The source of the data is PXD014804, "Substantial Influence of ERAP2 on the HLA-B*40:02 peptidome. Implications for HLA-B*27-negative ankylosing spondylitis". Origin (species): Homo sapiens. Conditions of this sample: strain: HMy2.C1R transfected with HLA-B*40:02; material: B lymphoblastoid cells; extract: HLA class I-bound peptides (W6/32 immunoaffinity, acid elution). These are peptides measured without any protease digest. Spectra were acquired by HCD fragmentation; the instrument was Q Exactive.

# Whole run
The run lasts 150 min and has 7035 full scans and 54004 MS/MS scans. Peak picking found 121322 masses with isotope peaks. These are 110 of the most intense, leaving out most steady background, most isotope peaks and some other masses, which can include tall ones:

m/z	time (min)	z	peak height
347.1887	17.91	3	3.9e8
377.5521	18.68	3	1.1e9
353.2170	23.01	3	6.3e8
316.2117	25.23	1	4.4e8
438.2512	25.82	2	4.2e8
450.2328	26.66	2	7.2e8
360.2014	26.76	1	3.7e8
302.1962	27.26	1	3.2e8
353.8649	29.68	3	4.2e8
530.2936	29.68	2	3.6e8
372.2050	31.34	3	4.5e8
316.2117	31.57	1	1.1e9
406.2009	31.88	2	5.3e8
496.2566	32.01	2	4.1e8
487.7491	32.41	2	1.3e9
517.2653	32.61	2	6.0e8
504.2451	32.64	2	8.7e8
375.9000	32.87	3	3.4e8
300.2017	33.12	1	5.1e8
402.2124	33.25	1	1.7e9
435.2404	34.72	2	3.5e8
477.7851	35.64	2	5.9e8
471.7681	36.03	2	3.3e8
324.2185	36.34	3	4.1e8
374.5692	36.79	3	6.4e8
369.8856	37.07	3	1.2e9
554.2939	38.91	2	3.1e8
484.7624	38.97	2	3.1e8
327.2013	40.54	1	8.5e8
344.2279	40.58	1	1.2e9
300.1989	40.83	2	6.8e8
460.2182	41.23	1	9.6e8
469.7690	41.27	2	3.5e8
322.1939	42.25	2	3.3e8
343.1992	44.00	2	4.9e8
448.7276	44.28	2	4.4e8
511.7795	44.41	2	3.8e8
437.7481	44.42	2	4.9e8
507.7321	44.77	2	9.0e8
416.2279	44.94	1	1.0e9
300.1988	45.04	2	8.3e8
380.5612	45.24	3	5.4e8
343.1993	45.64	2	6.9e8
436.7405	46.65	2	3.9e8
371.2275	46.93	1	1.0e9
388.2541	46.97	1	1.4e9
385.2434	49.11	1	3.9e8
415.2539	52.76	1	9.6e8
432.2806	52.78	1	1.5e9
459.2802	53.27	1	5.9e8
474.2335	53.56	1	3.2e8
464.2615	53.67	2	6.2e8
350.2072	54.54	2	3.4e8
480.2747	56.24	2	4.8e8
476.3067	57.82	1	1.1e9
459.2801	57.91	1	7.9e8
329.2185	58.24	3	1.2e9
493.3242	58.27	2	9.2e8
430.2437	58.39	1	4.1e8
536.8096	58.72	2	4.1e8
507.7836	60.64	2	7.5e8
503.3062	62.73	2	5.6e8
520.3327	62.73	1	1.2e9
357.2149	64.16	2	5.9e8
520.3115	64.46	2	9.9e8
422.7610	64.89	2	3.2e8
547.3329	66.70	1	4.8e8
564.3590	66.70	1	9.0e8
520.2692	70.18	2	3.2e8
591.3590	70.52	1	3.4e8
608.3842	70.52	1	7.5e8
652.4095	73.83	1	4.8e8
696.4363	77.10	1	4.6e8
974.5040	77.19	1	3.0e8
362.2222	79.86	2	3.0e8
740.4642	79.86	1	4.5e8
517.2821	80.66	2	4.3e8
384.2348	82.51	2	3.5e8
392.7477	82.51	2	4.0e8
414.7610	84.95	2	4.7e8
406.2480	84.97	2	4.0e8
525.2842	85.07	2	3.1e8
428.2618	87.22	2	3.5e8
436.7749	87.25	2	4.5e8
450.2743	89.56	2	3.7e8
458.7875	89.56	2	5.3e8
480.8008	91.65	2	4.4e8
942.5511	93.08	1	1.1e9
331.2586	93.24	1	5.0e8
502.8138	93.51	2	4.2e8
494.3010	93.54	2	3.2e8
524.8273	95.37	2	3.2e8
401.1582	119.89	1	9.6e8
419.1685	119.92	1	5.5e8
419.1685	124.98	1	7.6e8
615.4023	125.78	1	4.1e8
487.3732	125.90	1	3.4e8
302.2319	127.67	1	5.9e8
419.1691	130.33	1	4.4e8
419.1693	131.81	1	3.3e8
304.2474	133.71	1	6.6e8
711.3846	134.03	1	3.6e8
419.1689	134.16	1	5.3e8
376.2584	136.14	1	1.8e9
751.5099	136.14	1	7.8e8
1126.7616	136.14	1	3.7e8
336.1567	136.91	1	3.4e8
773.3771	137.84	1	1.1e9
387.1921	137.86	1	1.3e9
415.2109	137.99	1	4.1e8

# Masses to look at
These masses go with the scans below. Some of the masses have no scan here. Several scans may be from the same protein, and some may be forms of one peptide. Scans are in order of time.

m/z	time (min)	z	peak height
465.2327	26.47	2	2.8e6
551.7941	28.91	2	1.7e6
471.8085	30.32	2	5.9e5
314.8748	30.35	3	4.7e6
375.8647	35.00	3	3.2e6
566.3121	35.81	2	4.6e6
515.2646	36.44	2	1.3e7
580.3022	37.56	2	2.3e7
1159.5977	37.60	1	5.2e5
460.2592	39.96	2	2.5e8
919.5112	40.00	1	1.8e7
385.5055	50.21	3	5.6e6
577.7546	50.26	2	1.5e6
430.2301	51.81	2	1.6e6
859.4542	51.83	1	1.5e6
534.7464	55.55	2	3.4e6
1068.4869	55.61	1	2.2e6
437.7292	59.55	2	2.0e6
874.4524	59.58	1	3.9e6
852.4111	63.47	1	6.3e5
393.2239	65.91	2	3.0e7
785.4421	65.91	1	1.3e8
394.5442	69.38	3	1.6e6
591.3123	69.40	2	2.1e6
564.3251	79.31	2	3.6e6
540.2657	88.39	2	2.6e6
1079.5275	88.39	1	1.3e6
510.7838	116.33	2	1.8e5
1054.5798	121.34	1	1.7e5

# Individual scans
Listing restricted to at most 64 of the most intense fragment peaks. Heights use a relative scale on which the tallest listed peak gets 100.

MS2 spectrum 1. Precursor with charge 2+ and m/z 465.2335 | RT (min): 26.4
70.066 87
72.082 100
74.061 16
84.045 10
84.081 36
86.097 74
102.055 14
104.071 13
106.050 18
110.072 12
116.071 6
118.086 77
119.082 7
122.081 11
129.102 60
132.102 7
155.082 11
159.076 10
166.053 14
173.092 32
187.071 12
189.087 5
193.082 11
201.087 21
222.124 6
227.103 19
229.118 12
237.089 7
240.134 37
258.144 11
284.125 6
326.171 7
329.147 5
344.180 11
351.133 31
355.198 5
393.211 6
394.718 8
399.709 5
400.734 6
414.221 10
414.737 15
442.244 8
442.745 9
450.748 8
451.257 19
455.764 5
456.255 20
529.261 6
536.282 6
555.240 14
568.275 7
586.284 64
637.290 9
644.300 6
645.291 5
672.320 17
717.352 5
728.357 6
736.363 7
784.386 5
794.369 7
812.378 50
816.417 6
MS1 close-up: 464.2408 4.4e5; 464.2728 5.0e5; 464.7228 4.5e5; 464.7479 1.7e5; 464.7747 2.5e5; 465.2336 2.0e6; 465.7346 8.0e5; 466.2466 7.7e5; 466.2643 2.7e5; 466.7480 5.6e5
Match: KEPSSGPEV
Probability: 99%
Protein: Ubiquitin conjugation factor E4 B (UBE4B, O95155)
Matched peaks:
Imm-P 70.066
Imm-V 72.082
Imm-E-H2O 84.045
Imm-K-NH3 84.081
Imm-E 102.055
y1 118.086
int GP 155.082
int EP 227.103
y2-H2O 229.118
b2-H2O 240.134
b2 258.144
int GPE 284.125
y3-H2O 326.171
int PSSG 329.147
y3 344.180
b3 355.198
b5 529.261
int PSSGPE 555.240
b6-H2O 568.275
b6 586.284
y7 672.320
a8 784.386
b8-H2O 794.369
b8 812.378

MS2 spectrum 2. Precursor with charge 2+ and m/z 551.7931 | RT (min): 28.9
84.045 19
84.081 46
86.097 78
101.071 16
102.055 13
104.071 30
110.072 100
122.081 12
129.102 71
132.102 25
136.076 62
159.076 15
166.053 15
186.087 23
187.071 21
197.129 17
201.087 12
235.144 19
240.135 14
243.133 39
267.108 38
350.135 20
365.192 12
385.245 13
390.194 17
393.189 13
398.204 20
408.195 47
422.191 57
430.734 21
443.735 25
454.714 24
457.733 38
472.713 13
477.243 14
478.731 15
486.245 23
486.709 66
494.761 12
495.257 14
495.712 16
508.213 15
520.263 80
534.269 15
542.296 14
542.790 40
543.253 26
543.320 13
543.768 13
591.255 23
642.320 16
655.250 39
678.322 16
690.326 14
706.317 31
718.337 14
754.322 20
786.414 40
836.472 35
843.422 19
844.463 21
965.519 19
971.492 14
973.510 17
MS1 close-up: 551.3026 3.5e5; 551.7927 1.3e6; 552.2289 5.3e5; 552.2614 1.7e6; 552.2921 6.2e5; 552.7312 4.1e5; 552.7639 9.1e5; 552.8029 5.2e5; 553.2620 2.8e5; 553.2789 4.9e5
Match: HEHRGTPVGL
Probability: 99%
Protein: U3 small nucleolar ribonucleoprotein protein IMP4 (IMP4, Q96G21)
Matched peaks:
Imm-E-H2O 84.045
Imm-L/I 86.097
Imm-E 102.055
Imm-H 110.072
y1 132.102
b2 267.108
y4 385.245
b7^2 408.195
b8^2 457.733
b9-H2O^2 477.243
b9^2 486.245
prec-H2O^2 542.790
y6 543.320
b6 718.337
y8 836.472
y9 965.519
b9 971.492

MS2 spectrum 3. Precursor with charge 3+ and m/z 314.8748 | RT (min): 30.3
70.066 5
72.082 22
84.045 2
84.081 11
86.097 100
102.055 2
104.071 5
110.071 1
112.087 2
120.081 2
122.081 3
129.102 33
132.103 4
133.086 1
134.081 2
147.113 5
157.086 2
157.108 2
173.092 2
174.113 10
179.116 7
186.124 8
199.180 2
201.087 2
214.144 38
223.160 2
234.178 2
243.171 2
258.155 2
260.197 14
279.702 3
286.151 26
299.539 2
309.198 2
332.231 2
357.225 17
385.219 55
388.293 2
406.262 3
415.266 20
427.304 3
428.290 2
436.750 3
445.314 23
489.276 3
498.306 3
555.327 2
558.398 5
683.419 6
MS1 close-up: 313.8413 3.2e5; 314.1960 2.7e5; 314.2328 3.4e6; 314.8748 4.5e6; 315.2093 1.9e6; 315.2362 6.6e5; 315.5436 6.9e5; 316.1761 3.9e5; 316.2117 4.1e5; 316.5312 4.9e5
Match: REVLGKKL
Probability: 98%
Protein: Acidic fibroblast growth factor intracellular-binding protein (FIBP, O43427)
Matched peaks:
Imm-V 72.082
Imm-E-H2O 84.045
Imm-K-NH3 84.081
Imm-L/I 86.097
Imm-E 102.055
Imm-R-NH3 112.087
y1 132.103
int GK 186.124
y4^2 223.160
y2-NH3 243.171
a2 258.155
y2 260.197
y5^2 279.702
b2 286.151
prec-NH3^3 309.198
a3 357.225
b3 385.219
y3 388.293
b7^2 406.262
y4-H2O 427.304
y4-NH3 428.290
y4 445.314
b4 498.306
b5 555.327
y5 558.398
b6 683.419

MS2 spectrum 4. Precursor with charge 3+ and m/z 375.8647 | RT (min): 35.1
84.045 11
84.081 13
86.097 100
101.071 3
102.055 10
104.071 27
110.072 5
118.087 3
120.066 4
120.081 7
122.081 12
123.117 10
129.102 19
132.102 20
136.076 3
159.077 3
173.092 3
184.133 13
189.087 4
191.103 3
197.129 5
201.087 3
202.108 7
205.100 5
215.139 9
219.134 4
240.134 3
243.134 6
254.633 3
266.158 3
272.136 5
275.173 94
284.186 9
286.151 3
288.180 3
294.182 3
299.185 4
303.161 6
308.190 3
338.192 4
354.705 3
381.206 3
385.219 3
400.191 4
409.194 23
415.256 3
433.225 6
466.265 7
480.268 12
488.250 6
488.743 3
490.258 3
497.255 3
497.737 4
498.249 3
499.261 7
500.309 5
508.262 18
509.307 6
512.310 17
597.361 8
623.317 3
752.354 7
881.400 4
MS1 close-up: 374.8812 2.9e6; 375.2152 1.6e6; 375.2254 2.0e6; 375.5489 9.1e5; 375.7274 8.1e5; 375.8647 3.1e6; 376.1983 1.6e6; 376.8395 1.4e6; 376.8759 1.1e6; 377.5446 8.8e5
Match: IEKEHVEEI
Probability: 70%
Protein: RuvB-like 1 (RUVBL1, Q9Y265), if the peptide is right
Matched peaks:
Imm-E-H2O 84.045
Imm-K-NH3 84.081
Imm-L/I 86.097
Imm-E 102.055
Imm-H 110.072
y1 132.102
a2 215.139
b2 243.134
b7^2 433.225
b8-H2O^2 488.743
b8^2 497.737

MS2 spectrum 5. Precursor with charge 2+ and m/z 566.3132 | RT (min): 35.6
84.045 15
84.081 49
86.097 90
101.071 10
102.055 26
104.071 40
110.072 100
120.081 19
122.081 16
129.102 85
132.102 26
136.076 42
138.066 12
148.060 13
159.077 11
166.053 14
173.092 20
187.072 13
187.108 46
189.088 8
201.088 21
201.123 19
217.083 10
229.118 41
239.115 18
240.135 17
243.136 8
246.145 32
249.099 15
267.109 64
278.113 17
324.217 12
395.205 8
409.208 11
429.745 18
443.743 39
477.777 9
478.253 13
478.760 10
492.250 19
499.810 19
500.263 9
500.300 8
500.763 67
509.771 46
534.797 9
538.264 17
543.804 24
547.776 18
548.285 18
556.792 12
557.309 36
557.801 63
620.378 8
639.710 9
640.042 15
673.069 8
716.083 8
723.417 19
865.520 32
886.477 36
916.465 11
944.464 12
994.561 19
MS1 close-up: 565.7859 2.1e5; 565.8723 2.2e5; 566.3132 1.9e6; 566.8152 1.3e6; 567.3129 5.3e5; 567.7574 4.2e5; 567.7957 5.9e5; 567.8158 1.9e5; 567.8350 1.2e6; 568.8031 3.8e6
Match: HEKKSIYNL
Probability: 99%
Protein: Nucleolar protein 14 (NOP14, P78316)
Matched peaks:
Imm-E-H2O 84.045
Imm-K-NH3 84.081
Imm-L/I 86.097
Imm-E 102.055
Imm-H 110.072
y1 132.102
Imm-Y 136.076
int SI 201.123
y2-NH3 229.118
a2 239.115
y2 246.145
b2-H2O 249.099
b2 267.109
int YN 278.113
b3 395.205
y3 409.208
b7^2 443.743
b8-NH3^2 492.250
b8^2 500.763
prec-H2O^2 557.309
prec-NH3^2 557.801
b6 723.417
y7 865.520
b7 886.477
y8 994.561

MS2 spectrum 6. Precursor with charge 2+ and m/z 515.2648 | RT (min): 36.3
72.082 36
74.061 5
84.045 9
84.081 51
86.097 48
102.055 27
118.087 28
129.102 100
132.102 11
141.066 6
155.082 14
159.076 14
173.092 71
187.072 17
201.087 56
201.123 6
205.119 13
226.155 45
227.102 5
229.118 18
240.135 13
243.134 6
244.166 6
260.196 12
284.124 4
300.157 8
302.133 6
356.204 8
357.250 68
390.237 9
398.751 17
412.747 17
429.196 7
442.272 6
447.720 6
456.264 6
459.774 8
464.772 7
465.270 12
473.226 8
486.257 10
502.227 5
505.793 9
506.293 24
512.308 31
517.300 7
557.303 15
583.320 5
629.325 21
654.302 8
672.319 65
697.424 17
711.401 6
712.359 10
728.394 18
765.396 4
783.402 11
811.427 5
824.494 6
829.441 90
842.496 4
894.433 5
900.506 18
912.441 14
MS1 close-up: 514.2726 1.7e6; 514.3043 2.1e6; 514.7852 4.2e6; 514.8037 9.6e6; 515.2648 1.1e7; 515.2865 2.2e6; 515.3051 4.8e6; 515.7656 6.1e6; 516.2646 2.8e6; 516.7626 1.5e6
Match: AETVRPEEV
Probability: 99%
Protein: Ubiquitin carboxyl-terminal hydrolase 48 (USP48, Q86UV5)
Matched peaks:
Imm-V 72.082
Imm-T 74.061
Imm-E-H2O 84.045
Imm-E 102.055
y1 118.087
a2 173.092
b2 201.087
y2-H2O 229.118
b3-H2O 284.124
b3 302.133
b8-H2O^2 447.720
y4 473.226
b5 557.303
y5 629.325
y6 728.394
b7-H2O 765.396
b7 783.402
y7-H2O 811.427
y7 829.441
b8-H2O 894.433
b8 912.441
Looks chimeric with: GELEKDPKL/2 at m/z 514.79, with y1 132.102, b2 187.072, y2 260.196, b3 300.157, y3 357.250, b4 429.196, b6 672.319, y7 842.496

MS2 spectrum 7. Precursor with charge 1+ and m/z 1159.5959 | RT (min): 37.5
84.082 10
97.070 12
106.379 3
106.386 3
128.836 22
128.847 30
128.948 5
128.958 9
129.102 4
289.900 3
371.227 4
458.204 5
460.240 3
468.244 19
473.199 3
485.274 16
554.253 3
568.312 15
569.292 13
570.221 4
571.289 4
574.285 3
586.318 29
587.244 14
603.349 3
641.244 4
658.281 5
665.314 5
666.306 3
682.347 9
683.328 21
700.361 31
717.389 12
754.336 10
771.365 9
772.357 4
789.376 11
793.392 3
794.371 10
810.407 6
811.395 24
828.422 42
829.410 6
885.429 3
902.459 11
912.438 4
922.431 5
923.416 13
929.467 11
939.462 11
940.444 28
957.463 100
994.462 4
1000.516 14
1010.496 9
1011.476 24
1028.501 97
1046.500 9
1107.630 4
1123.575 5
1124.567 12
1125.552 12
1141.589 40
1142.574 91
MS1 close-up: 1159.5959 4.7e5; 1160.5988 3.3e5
Match: KEINTNQEAL
Probability: 99%
Protein: V-type proton ATPase 116 kDa subunit a 1 (ATP6V0A1, Q93050)
Matched peaks:
Imm-K-NH3 84.082
b3 371.227
y4 460.240
int TNQE 473.199
b4 485.274
b5-H2O 568.312
b5-NH3 569.292
y5 574.285
b5 586.318
b6-H2O 682.347
b6-NH3 683.328
b6 700.361
y7-H2O 771.365
y7-NH3 772.357
y7 789.376
b7-H2O 810.407
b7-NH3 811.395
b7 828.422
y8-NH3 885.429
y8 902.459
a8 929.467
b8-H2O 939.462
b8-NH3 940.444
b8 957.463
b9-H2O 1010.496
b9-NH3 1011.476
b9 1028.501
prec-H2O 1141.589
prec-NH3 1142.574

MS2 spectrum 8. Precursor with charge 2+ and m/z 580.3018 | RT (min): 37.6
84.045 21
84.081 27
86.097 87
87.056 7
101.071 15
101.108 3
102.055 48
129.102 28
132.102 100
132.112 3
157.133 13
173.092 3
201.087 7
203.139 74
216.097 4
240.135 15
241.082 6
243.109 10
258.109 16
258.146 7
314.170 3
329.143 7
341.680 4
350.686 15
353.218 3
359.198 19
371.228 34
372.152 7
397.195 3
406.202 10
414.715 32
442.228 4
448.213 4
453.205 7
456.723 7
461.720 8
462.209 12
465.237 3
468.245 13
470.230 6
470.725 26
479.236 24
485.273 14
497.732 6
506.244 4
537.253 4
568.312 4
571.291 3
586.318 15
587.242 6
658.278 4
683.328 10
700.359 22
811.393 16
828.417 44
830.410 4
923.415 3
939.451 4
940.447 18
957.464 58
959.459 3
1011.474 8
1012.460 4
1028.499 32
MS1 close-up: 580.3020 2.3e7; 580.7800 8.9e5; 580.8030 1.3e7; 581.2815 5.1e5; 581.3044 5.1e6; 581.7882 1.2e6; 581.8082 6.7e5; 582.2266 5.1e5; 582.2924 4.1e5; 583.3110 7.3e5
Same neutral mass as scan 7, in a different charge state and at about the same time. The peaks in common include that scan's b3, b4, b5, b6, b7, b8 and b9.
Match: KEINTNQEAL
Probability: 99%
Protein: V-type proton ATPase 116 kDa subunit a 1 (ATP6V0A1, Q93050)
Matched peaks:
Imm-E-H2O 84.045
Imm-K-NH3 84.081
Imm-L/I 86.097
Imm-N 87.056
Imm-Q 101.071
a1 101.108
Imm-E 102.055
y1 132.102
int EA-CO 173.092
int EA 201.087
y2 203.139
int NT 216.097
b2-H2O 240.135
int NQ 243.109
int QE 258.109
b2 258.146
y3-H2O 314.170
int QEA 329.143
b6-H2O^2 341.680
b6^2 350.686
b3-H2O 353.218
b3 371.228
int NQE 372.152
b7-NH3^2 406.202
b7^2 414.715
y4-H2O 442.228
b4-NH3 468.245
b8-H2O^2 470.230
b8-NH3^2 470.725
b8^2 479.236
b4 485.273
b9-NH3^2 506.244
b5-H2O 568.312
prec-H2O^2 571.291
b5 586.318
b6-NH3 683.328
b6 700.359
b7-NH3 811.393
b7 828.417
b8-H2O 939.451
b8-NH3 940.447
b8 957.464
b9-NH3 1011.474
b9 1028.499

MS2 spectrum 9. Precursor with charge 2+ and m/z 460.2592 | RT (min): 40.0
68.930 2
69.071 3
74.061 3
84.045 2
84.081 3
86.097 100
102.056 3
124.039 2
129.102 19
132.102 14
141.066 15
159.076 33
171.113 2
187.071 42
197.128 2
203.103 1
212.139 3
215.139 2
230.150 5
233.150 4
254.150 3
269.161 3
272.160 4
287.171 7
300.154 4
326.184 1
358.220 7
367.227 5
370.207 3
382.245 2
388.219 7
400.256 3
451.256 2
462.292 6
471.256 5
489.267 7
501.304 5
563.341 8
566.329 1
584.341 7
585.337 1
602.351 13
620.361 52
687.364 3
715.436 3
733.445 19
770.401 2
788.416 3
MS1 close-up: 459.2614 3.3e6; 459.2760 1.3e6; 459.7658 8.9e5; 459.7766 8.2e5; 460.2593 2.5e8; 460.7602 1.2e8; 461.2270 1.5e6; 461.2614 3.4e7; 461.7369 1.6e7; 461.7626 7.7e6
Match: GEIGTKTTL
Probability: 99%
Protein: RuvB-like 1 (RUVBL1, Q9Y265)
Matched peaks:
Imm-T 74.061
Imm-E-H2O 84.045
Imm-K-NH3 84.081
Imm-L/I 86.097
Imm-E 102.056
y1 132.102
a2 159.076
int IG 171.113
b2 187.071
int TT 203.103
int TK-H2O 212.139
y2-H2O 215.139
int TK 230.150
y2 233.150
int GTK-H2O 269.161
a3 272.160
int GTK 287.171
b3 300.154
y7-H2O^2 358.220
y7^2 367.227
int GTKT 388.219
int IGTK 400.256
prec-H2O^2 451.256
y4 462.292
y5 563.341
y6-H2O 602.351
y6 620.361
b7 687.364
y7-H2O 715.436
y7 733.445
b8-H2O 770.401
b8 788.416

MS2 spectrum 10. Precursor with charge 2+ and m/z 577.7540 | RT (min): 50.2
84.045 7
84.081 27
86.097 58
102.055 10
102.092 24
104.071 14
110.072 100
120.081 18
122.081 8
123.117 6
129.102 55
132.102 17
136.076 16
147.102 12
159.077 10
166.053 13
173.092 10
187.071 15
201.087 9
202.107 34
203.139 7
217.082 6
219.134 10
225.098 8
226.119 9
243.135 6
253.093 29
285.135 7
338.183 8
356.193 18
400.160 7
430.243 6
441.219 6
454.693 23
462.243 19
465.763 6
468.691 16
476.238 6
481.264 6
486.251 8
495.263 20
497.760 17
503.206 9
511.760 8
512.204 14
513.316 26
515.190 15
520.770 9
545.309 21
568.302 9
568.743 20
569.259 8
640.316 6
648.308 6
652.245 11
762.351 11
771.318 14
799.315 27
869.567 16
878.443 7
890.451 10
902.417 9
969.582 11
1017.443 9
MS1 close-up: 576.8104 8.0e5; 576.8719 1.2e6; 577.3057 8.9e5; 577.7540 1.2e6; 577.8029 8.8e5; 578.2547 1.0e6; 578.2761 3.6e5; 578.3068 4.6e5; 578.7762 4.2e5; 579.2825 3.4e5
Match: HDFDHFHSL
Probability: 99%
Protein: RNA 5'-monophosphate methyltransferase (BCDIN3D, Q7Z5W3)
Matched peaks:
Imm-L/I 86.097
Imm-H 110.072
Imm-F 120.081
y1 132.102
y2 219.134
a2 225.098
b2 253.093
int HF 285.135
y3-H2O 338.183
y3 356.193
b3 400.160
b7^2 468.691
b8-H2O^2 503.206
b8^2 512.204
b4 515.190
y5 640.316
b5 652.245
a6 771.318
b6 799.315
y7 902.417
y8 1017.443

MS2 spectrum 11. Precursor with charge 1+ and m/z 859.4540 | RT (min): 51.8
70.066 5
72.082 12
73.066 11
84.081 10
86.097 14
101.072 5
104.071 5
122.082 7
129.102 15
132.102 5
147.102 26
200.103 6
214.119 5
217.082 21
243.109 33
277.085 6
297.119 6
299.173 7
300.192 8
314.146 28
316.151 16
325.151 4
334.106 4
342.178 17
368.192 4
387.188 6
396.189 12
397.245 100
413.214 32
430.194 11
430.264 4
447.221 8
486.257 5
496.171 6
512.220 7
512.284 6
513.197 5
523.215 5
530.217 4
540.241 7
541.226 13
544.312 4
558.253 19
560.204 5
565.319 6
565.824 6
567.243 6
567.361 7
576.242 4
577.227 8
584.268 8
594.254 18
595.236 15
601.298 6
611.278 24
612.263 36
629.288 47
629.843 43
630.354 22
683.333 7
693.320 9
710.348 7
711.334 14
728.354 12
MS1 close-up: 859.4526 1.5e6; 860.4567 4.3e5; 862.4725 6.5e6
Match: SEVNQAVL
Probability: 99%
Protein: Glucose-induced degradation protein 8 homolog (GID8, Q9NWU2)
Matched peaks:
Imm-V 72.082
Imm-L/I 86.097
Imm-Q 101.072
y1 132.102
b2 217.082
int QAV 299.173
int NQA 314.146
b3 316.151
int VNQ 342.178
int VNQA 413.214
b4 430.194
y4 430.264
b5-H2O 540.241
b5-NH3 541.226
y5 544.312
b5 558.253
a6 601.298
b6-H2O 611.278
b6-NH3 612.263
b6 629.288
b7-H2O 710.348
b7-NH3 711.334
b7 728.354

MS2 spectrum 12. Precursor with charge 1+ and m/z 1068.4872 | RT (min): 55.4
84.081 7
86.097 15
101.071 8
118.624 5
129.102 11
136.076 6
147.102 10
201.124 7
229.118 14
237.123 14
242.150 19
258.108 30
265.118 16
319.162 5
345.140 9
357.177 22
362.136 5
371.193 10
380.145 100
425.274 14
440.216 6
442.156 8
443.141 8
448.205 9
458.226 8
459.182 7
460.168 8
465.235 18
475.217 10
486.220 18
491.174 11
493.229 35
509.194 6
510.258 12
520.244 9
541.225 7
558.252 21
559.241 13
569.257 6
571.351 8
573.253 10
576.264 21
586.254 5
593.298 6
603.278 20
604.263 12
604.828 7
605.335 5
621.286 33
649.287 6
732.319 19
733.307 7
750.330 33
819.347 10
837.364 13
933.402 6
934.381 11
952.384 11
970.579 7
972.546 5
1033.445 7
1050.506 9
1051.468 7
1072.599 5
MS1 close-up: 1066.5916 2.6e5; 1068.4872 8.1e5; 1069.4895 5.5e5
Match: TYDLQESNV
Probability: 85%
Protein: Septin-6 (SEPTIN6, Q14141) (or a close relative)
Matched peaks:
Imm-L/I 86.097
Imm-Q 101.071
Imm-Y 136.076
int DL-CO 201.124
int DL 229.118
a2 237.123
int LQ 242.150
int QE 258.108
b2 265.118
y3 319.162
int QES 345.140
int DLQ 357.177
int LQE 371.193
b3 380.145
y4 448.205
int LQES 458.226
int QESN 459.182
a4 465.235
b4-H2O 475.217
int DLQE 486.220
b4 493.229
int YDLQ 520.244
y5-H2O 558.252
y5-NH3 559.241
y5 576.264
a5 593.298
b5-H2O 603.278
b5-NH3 604.263
b5 621.286
b6-H2O 732.319
b6-NH3 733.307
b6 750.330
b7-H2O 819.347
b7 837.364
b8-H2O 933.402
b8-NH3 934.381
prec-NH3 1051.468

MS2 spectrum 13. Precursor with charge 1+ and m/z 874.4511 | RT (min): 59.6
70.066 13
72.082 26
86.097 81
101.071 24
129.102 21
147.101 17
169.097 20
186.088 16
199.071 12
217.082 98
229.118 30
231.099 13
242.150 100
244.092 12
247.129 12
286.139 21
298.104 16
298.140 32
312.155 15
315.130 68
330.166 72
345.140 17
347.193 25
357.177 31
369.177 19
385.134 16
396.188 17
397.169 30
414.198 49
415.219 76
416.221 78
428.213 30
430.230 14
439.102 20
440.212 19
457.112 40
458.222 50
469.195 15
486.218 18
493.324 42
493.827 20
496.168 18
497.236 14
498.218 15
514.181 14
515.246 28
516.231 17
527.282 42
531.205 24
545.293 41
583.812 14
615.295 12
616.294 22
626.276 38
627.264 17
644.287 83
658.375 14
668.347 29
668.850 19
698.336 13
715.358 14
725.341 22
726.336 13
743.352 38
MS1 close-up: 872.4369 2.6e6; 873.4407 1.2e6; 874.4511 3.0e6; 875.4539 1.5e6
Match: SEIQGEVL
Probability: 99%
Protein: BAG family molecular chaperone regulator 5 (BAG5, Q9UL15)
Matched peaks:
Imm-V 72.082
Imm-L/I 86.097
Imm-Q 101.071
b2 217.082
int GEV 286.139
int QGE 315.130
b3 330.166
int QGEV 414.198
int EIQG 428.213
a4 430.230
b4-H2O 440.212
b4 458.222
b5-H2O 497.236
b5-NH3 498.218
b5 515.246
y5-H2O 527.282
y5 545.293
a6 616.294
b6-H2O 626.276
b6-NH3 627.264
b6 644.287
y6 658.375
a7 715.358
b7-H2O 725.341
b7-NH3 726.336
b7 743.352

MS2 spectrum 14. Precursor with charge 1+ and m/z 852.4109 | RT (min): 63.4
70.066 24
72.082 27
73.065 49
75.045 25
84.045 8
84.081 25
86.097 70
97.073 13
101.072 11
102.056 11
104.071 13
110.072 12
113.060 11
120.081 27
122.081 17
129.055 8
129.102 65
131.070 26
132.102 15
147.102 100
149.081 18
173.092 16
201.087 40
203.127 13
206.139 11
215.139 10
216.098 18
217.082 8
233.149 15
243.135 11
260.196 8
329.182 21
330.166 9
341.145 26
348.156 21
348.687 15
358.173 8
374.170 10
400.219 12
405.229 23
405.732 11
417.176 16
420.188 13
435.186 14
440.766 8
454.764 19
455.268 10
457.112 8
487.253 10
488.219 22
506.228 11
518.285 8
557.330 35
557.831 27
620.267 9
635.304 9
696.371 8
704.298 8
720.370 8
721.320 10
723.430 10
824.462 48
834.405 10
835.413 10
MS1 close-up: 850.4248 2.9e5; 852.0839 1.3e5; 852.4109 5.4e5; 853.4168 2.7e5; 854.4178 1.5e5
Match: AEFSANTL
Probability: 99%
Protein: Zinc finger protein 40 (HIVEP1, P15822)
Matched peaks:
Imm-E-H2O 84.045
Imm-L/I 86.097
Imm-E 102.056
Imm-F 120.081
y1 132.102
a2 173.092
b2 201.087
y2-H2O 215.139
y2 233.149
y3-H2O 329.182
b3 348.156
int SANT 374.170
y4-H2O 400.219
b4-H2O 417.176
int FSAN 420.188
b4 435.186
y5-H2O 487.253
b5-H2O 488.219
b5 506.228
b6 620.267
y6-NH3 635.304
b7-NH3 704.298
b7 721.320
prec-H2O 834.405
prec-H2O isotope 835.413

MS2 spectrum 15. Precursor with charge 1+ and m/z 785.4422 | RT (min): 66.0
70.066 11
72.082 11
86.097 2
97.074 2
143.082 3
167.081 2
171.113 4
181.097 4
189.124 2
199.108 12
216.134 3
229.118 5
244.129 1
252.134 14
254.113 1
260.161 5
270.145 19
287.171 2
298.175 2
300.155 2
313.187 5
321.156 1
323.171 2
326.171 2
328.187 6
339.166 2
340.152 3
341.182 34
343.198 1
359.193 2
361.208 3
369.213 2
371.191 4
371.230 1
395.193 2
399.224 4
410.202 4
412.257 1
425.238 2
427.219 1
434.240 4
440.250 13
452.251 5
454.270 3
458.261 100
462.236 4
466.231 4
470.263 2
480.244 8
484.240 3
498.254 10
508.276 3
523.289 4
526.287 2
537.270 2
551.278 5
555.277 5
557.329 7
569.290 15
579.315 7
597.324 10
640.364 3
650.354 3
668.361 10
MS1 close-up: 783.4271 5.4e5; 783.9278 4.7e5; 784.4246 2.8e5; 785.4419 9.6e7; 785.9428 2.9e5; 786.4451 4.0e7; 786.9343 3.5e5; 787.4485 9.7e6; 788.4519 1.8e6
Match: LDVPTAAV
Probability: 99%
Protein: Gamma-interferon-inducible lysosomal thiol reductase (IFI30, P13284)
Matched peaks:
Imm-P 70.066
Imm-V 72.082
Imm-L/I 86.097
int AA 143.082
y2-H2O 171.113
int PT-H2O 181.097
y2 189.124
int PT 199.108
b2 229.118
int TAA 244.129
int PTA-H2O 252.134
y3 260.161
int PTA 270.145
int VPT 298.175
b3 328.187
int PTAA 341.182
y4-H2O 343.198
y4 361.208
int VPTA 369.213
b4 425.238
y5-H2O 440.250
y5 458.261
b5-H2O 508.276
b5 526.287
y6 557.329
b6-H2O 579.315
b6 597.324
a7 640.364
b7-H2O 650.354
b7 668.361

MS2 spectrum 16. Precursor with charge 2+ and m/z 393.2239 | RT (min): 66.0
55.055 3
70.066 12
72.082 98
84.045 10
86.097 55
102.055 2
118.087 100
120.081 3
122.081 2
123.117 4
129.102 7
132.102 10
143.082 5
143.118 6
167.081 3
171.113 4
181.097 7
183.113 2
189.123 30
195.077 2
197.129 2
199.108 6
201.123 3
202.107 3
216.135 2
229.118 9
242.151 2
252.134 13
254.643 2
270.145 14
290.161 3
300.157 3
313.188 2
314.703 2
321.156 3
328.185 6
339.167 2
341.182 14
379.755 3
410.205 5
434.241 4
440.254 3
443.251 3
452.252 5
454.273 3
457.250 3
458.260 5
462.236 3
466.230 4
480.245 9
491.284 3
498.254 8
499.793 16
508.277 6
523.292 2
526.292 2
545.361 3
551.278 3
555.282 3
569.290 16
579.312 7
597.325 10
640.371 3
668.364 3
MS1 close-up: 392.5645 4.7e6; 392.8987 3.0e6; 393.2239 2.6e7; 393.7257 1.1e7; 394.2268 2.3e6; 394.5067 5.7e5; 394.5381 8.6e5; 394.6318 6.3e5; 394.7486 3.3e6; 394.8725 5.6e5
The same neutral mass as scan 15, in a different charge state and at about the same time. Recurring here: that scan's b2, b3, b5, b6, b7, y2 and y5.
Match: LDVPTAAV
Probability: 99%
Protein: Gamma-interferon-inducible lysosomal thiol reductase (IFI30, P13284)
Matched peaks:
Imm-P 70.066
Imm-V 72.082
Imm-L/I 86.097
y1 118.087
int AA 143.082
y2-H2O 171.113
int PT-H2O 181.097
y2 189.123
int VP 197.129
int PT 199.108
a2 201.123
b2 229.118
y3-H2O 242.151
int PTA-H2O 252.134
int PTA 270.145
b3 328.185
int PTAA 341.182
y5-H2O 440.254
y5 458.260
b5-H2O 508.277
b5 526.292
b6-H2O 579.312
b6 597.325
a7 640.371
b7 668.364

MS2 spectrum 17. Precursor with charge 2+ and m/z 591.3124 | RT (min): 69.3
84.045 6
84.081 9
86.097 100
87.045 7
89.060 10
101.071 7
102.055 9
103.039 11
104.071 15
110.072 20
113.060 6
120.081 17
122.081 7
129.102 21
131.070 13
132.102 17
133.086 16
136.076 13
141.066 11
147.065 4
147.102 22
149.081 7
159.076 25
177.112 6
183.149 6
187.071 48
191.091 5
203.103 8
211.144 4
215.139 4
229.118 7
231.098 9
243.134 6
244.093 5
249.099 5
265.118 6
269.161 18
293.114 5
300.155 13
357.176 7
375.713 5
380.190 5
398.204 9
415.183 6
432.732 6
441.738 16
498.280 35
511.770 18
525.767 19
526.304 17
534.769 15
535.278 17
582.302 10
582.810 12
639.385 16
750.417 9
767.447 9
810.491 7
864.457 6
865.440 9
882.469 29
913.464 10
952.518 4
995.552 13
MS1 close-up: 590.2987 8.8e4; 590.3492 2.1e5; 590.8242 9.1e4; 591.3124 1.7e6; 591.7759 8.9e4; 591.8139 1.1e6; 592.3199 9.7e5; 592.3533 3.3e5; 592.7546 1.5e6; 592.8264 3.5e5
Match: GELDQLKEHL
Probability: 99%
Protein: DNA-binding protein RFXANK (RFXANK, O14593)
Matched peaks:
Imm-E-H2O 84.045
Imm-K-NH3 84.081
Imm-L/I 86.097
Imm-Q 101.071
Imm-E 102.055
Imm-H 110.072
y1 132.102
a2 159.076
b2 187.071
int EL-CO 215.139
int LD 229.118
int EL 243.134
int DQ 244.093
y2 269.161
b3 300.155
int LDQ 357.176
y6-NH3^2 375.713
y3-H2O 380.190
y3 398.204
b4 415.183
y7-H2O^2 432.732
y7^2 441.738
y8^2 498.280
b9^2 525.767
y4 526.304
prec-H2O^2 582.302
y5 639.385
y6-NH3 750.417
y6 767.447
y7-H2O 864.457
y7-NH3 865.440
y7 882.469
b8 913.464
y8 995.552

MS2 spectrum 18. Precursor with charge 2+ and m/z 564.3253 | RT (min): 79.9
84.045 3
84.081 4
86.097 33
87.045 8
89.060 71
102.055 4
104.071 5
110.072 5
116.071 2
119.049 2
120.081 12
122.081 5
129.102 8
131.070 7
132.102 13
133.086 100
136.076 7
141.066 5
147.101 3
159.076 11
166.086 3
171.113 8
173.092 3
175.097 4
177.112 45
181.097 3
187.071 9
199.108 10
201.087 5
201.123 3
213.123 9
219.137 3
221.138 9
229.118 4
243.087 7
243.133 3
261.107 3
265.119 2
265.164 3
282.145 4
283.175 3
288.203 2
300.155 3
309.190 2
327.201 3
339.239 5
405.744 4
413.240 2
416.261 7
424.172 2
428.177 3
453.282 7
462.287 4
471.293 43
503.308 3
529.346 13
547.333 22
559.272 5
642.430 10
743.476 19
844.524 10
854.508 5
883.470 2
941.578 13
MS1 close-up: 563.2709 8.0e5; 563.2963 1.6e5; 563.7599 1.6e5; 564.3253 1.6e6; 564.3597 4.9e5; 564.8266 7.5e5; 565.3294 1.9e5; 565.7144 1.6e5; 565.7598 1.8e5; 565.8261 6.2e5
Match: GEPTTLLQRL
Probability: 99%
Protein: DNA-binding protein RFX5 (RFX5, P48382)
Matched peaks:
Imm-E-H2O 84.045
Imm-L/I 86.097
Imm-E 102.055
y1 132.102
a2 159.076
b2 187.071
int PTT-H2O 282.145
y2 288.203
int PTT 300.155
int PTTL 413.240
y3 416.261
y8-H2O^2 462.287
y8^2 471.293
y4 529.346
y5 642.430
y6 743.476
y7 844.524
y8 941.578

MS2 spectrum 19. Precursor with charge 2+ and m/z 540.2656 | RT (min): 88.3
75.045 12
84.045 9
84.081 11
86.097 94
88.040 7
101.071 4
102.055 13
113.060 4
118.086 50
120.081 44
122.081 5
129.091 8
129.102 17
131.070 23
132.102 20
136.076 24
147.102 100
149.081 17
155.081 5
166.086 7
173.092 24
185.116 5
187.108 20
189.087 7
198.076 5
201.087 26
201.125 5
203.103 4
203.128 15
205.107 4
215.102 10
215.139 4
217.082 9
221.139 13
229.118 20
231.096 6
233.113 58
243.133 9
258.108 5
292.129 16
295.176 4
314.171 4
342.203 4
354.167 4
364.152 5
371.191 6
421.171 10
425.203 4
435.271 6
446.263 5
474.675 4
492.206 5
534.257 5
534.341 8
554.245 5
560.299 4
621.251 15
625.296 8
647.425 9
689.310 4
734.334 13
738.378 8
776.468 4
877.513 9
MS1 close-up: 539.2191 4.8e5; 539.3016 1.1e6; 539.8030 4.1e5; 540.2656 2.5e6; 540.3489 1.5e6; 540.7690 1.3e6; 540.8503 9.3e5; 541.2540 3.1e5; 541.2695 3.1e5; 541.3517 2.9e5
Match: AEYQELLDV
Probability: 99%
Protein: Lamin-B2 (LMNB2, Q03252)
Matched peaks:
Imm-E-H2O 84.045
Imm-L/I 86.097
Imm-D 88.040
Imm-Q 101.071
Imm-E 102.055
y1 118.086
Imm-Y 136.076
a2 173.092
b2 201.087
y2-H2O 215.102
y2 233.113
int LLD 342.203
b3 364.152
int QEL 371.191
int EYQ 421.171
b4 492.206
int YQEL 534.257
b5 621.251
b6 734.334

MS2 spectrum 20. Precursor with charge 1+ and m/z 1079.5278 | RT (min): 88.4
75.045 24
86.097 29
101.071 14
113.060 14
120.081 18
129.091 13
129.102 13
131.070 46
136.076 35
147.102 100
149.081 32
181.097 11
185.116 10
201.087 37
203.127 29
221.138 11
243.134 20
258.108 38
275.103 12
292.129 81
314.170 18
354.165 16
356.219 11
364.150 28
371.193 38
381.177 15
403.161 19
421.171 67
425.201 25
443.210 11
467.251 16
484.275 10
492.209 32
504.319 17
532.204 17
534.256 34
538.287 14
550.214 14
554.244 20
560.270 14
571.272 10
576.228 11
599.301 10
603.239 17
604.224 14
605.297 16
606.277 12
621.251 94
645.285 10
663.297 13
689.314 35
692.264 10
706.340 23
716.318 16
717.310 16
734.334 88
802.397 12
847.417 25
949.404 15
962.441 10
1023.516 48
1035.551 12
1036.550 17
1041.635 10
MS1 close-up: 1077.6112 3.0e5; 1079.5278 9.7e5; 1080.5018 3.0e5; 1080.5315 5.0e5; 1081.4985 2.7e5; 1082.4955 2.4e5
Same neutral mass as scan 19, in a different charge state and at about the same time. The peaks in common include that scan's b2, b3, b4, b5 and b6.
Match: AEYQELLDV
Probability: 99%
Protein: Lamin-B2 (LMNB2, Q03252)
Matched peaks:
Imm-L/I 86.097
Imm-Q 101.071
Imm-Y 136.076
b2 201.087
int ELL 356.219
b3 364.150
int QEL 371.193
int EYQ-H2O 403.161
int EYQ 421.171
int QELL 484.275
b4 492.209
int YQEL 534.256
int EYQE 550.214
b5-H2O 603.239
b5-NH3 604.224
b5 621.251
a6 706.340
b6-H2O 716.318
b6-NH3 717.310
b6 734.334
b7 847.417
b8 962.441

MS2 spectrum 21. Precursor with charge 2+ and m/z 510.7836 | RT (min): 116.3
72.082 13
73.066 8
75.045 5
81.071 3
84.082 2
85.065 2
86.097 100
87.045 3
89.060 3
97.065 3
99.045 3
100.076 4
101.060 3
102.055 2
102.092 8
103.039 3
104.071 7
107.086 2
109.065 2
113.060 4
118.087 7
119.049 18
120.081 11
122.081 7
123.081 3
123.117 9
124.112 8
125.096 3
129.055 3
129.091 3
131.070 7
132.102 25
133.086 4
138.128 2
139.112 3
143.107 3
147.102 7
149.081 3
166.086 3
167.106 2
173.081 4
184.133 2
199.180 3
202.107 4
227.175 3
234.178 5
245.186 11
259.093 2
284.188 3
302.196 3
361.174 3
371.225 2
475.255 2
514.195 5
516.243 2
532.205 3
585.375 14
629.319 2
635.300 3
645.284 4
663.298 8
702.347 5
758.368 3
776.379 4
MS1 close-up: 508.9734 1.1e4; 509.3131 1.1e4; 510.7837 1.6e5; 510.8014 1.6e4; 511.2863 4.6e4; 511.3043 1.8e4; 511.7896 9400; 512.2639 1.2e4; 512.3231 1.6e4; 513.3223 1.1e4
Match: LEGDTFLLL
Probability: 25%
Matched peaks:
Imm-L/I 86.097
Imm-E 102.055
Imm-F 120.081
y1 132.102
y2-H2O 227.175
y2 245.186
a6 635.300
b6-H2O 645.284
b6 663.298
b7-H2O 758.368
b7 776.379

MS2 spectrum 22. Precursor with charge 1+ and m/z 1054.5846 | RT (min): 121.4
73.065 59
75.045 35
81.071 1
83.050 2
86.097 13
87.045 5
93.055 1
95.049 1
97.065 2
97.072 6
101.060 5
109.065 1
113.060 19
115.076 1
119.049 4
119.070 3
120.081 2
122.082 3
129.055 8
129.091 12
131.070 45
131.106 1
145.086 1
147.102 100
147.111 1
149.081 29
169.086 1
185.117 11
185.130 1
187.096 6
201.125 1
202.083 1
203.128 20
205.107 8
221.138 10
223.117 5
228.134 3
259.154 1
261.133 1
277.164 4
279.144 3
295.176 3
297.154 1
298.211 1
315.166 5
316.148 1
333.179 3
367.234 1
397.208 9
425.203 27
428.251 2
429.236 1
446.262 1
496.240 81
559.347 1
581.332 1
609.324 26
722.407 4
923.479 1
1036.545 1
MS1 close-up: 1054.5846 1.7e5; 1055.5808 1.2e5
Match: [-17.0265]-QEAIALINSL
Probability: 90%
Protein: Glucose-induced degradation protein 8 homolog (GID8, Q9NWU2)
Matched peaks:
Imm-L/I 86.097
y2-H2O 201.125
int IAL 298.211
y3-H2O 315.166
y3 333.179
a4 397.208
b4 425.203
y4-H2O 428.251
y4 446.262
b5 496.240
y5 559.347
a6 581.332
b6 609.324
b7 722.407
b9 923.479

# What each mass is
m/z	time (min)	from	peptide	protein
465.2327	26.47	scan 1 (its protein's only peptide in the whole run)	KEPSSGPEV	UBE4B (rests on one peptide)
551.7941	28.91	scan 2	HEHRGTPVGL	IMP4
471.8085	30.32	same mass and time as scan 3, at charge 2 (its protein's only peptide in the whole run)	REVLGKKL	FIBP (rests on one peptide)
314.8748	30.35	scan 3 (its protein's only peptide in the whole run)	REVLGKKL	FIBP (rests on one peptide)
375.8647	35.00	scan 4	IEKEHVEEI (uncertain)	RUVBL1, if the peptide is right
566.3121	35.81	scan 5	HEKKSIYNL	NOP14
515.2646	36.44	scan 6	AETVRPEEV	USP48
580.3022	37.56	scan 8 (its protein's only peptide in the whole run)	KEINTNQEAL	ATP6V0A1 (rests on one peptide)
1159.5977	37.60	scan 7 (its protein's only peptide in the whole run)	KEINTNQEAL	ATP6V0A1 (rests on one peptide)
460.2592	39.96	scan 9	GEIGTKTTL	RUVBL1
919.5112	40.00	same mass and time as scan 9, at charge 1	GEIGTKTTL	RUVBL1
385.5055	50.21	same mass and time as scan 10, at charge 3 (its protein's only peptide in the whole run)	HDFDHFHSL	BCDIN3D (rests on one peptide)
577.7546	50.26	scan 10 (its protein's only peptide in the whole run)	HDFDHFHSL	BCDIN3D (rests on one peptide)
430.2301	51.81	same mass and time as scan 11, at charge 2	SEVNQAVL	GID8
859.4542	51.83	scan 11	SEVNQAVL	GID8
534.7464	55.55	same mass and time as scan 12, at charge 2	TYDLQESNV	SEPTIN6 (or a close relative)
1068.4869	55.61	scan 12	TYDLQESNV	SEPTIN6 (or a close relative)
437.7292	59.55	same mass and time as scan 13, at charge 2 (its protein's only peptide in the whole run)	SEIQGEVL	BAG5 (rests on one peptide)
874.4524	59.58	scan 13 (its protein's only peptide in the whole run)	SEIQGEVL	BAG5 (rests on one peptide)
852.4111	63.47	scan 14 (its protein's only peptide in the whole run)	AEFSANTL	HIVEP1 (rests on one peptide)
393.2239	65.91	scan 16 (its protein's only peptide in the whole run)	LDVPTAAV	IFI30 (rests on one peptide)
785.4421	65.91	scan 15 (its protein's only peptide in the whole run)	LDVPTAAV	IFI30 (rests on one peptide)
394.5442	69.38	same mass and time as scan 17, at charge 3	GELDQLKEHL	RFXANK
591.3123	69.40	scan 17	GELDQLKEHL	RFXANK
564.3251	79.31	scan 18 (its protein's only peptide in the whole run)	GEPTTLLQRL	RFX5 (rests on one peptide)
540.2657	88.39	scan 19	AEYQELLDV	LMNB2
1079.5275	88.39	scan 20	AEYQELLDV	LMNB2
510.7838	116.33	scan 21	LEGDTFLLL (only a guess)	-
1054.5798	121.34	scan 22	[-17.0265]-QEAIALINSL	GID8

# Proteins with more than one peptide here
- Scans 11 and 22: 2 peptides of Glucose-induced degradation protein 8 homolog (GID8, Q9NWU2). These scans cover residues 80-89 and 174-181 of its 228 residues.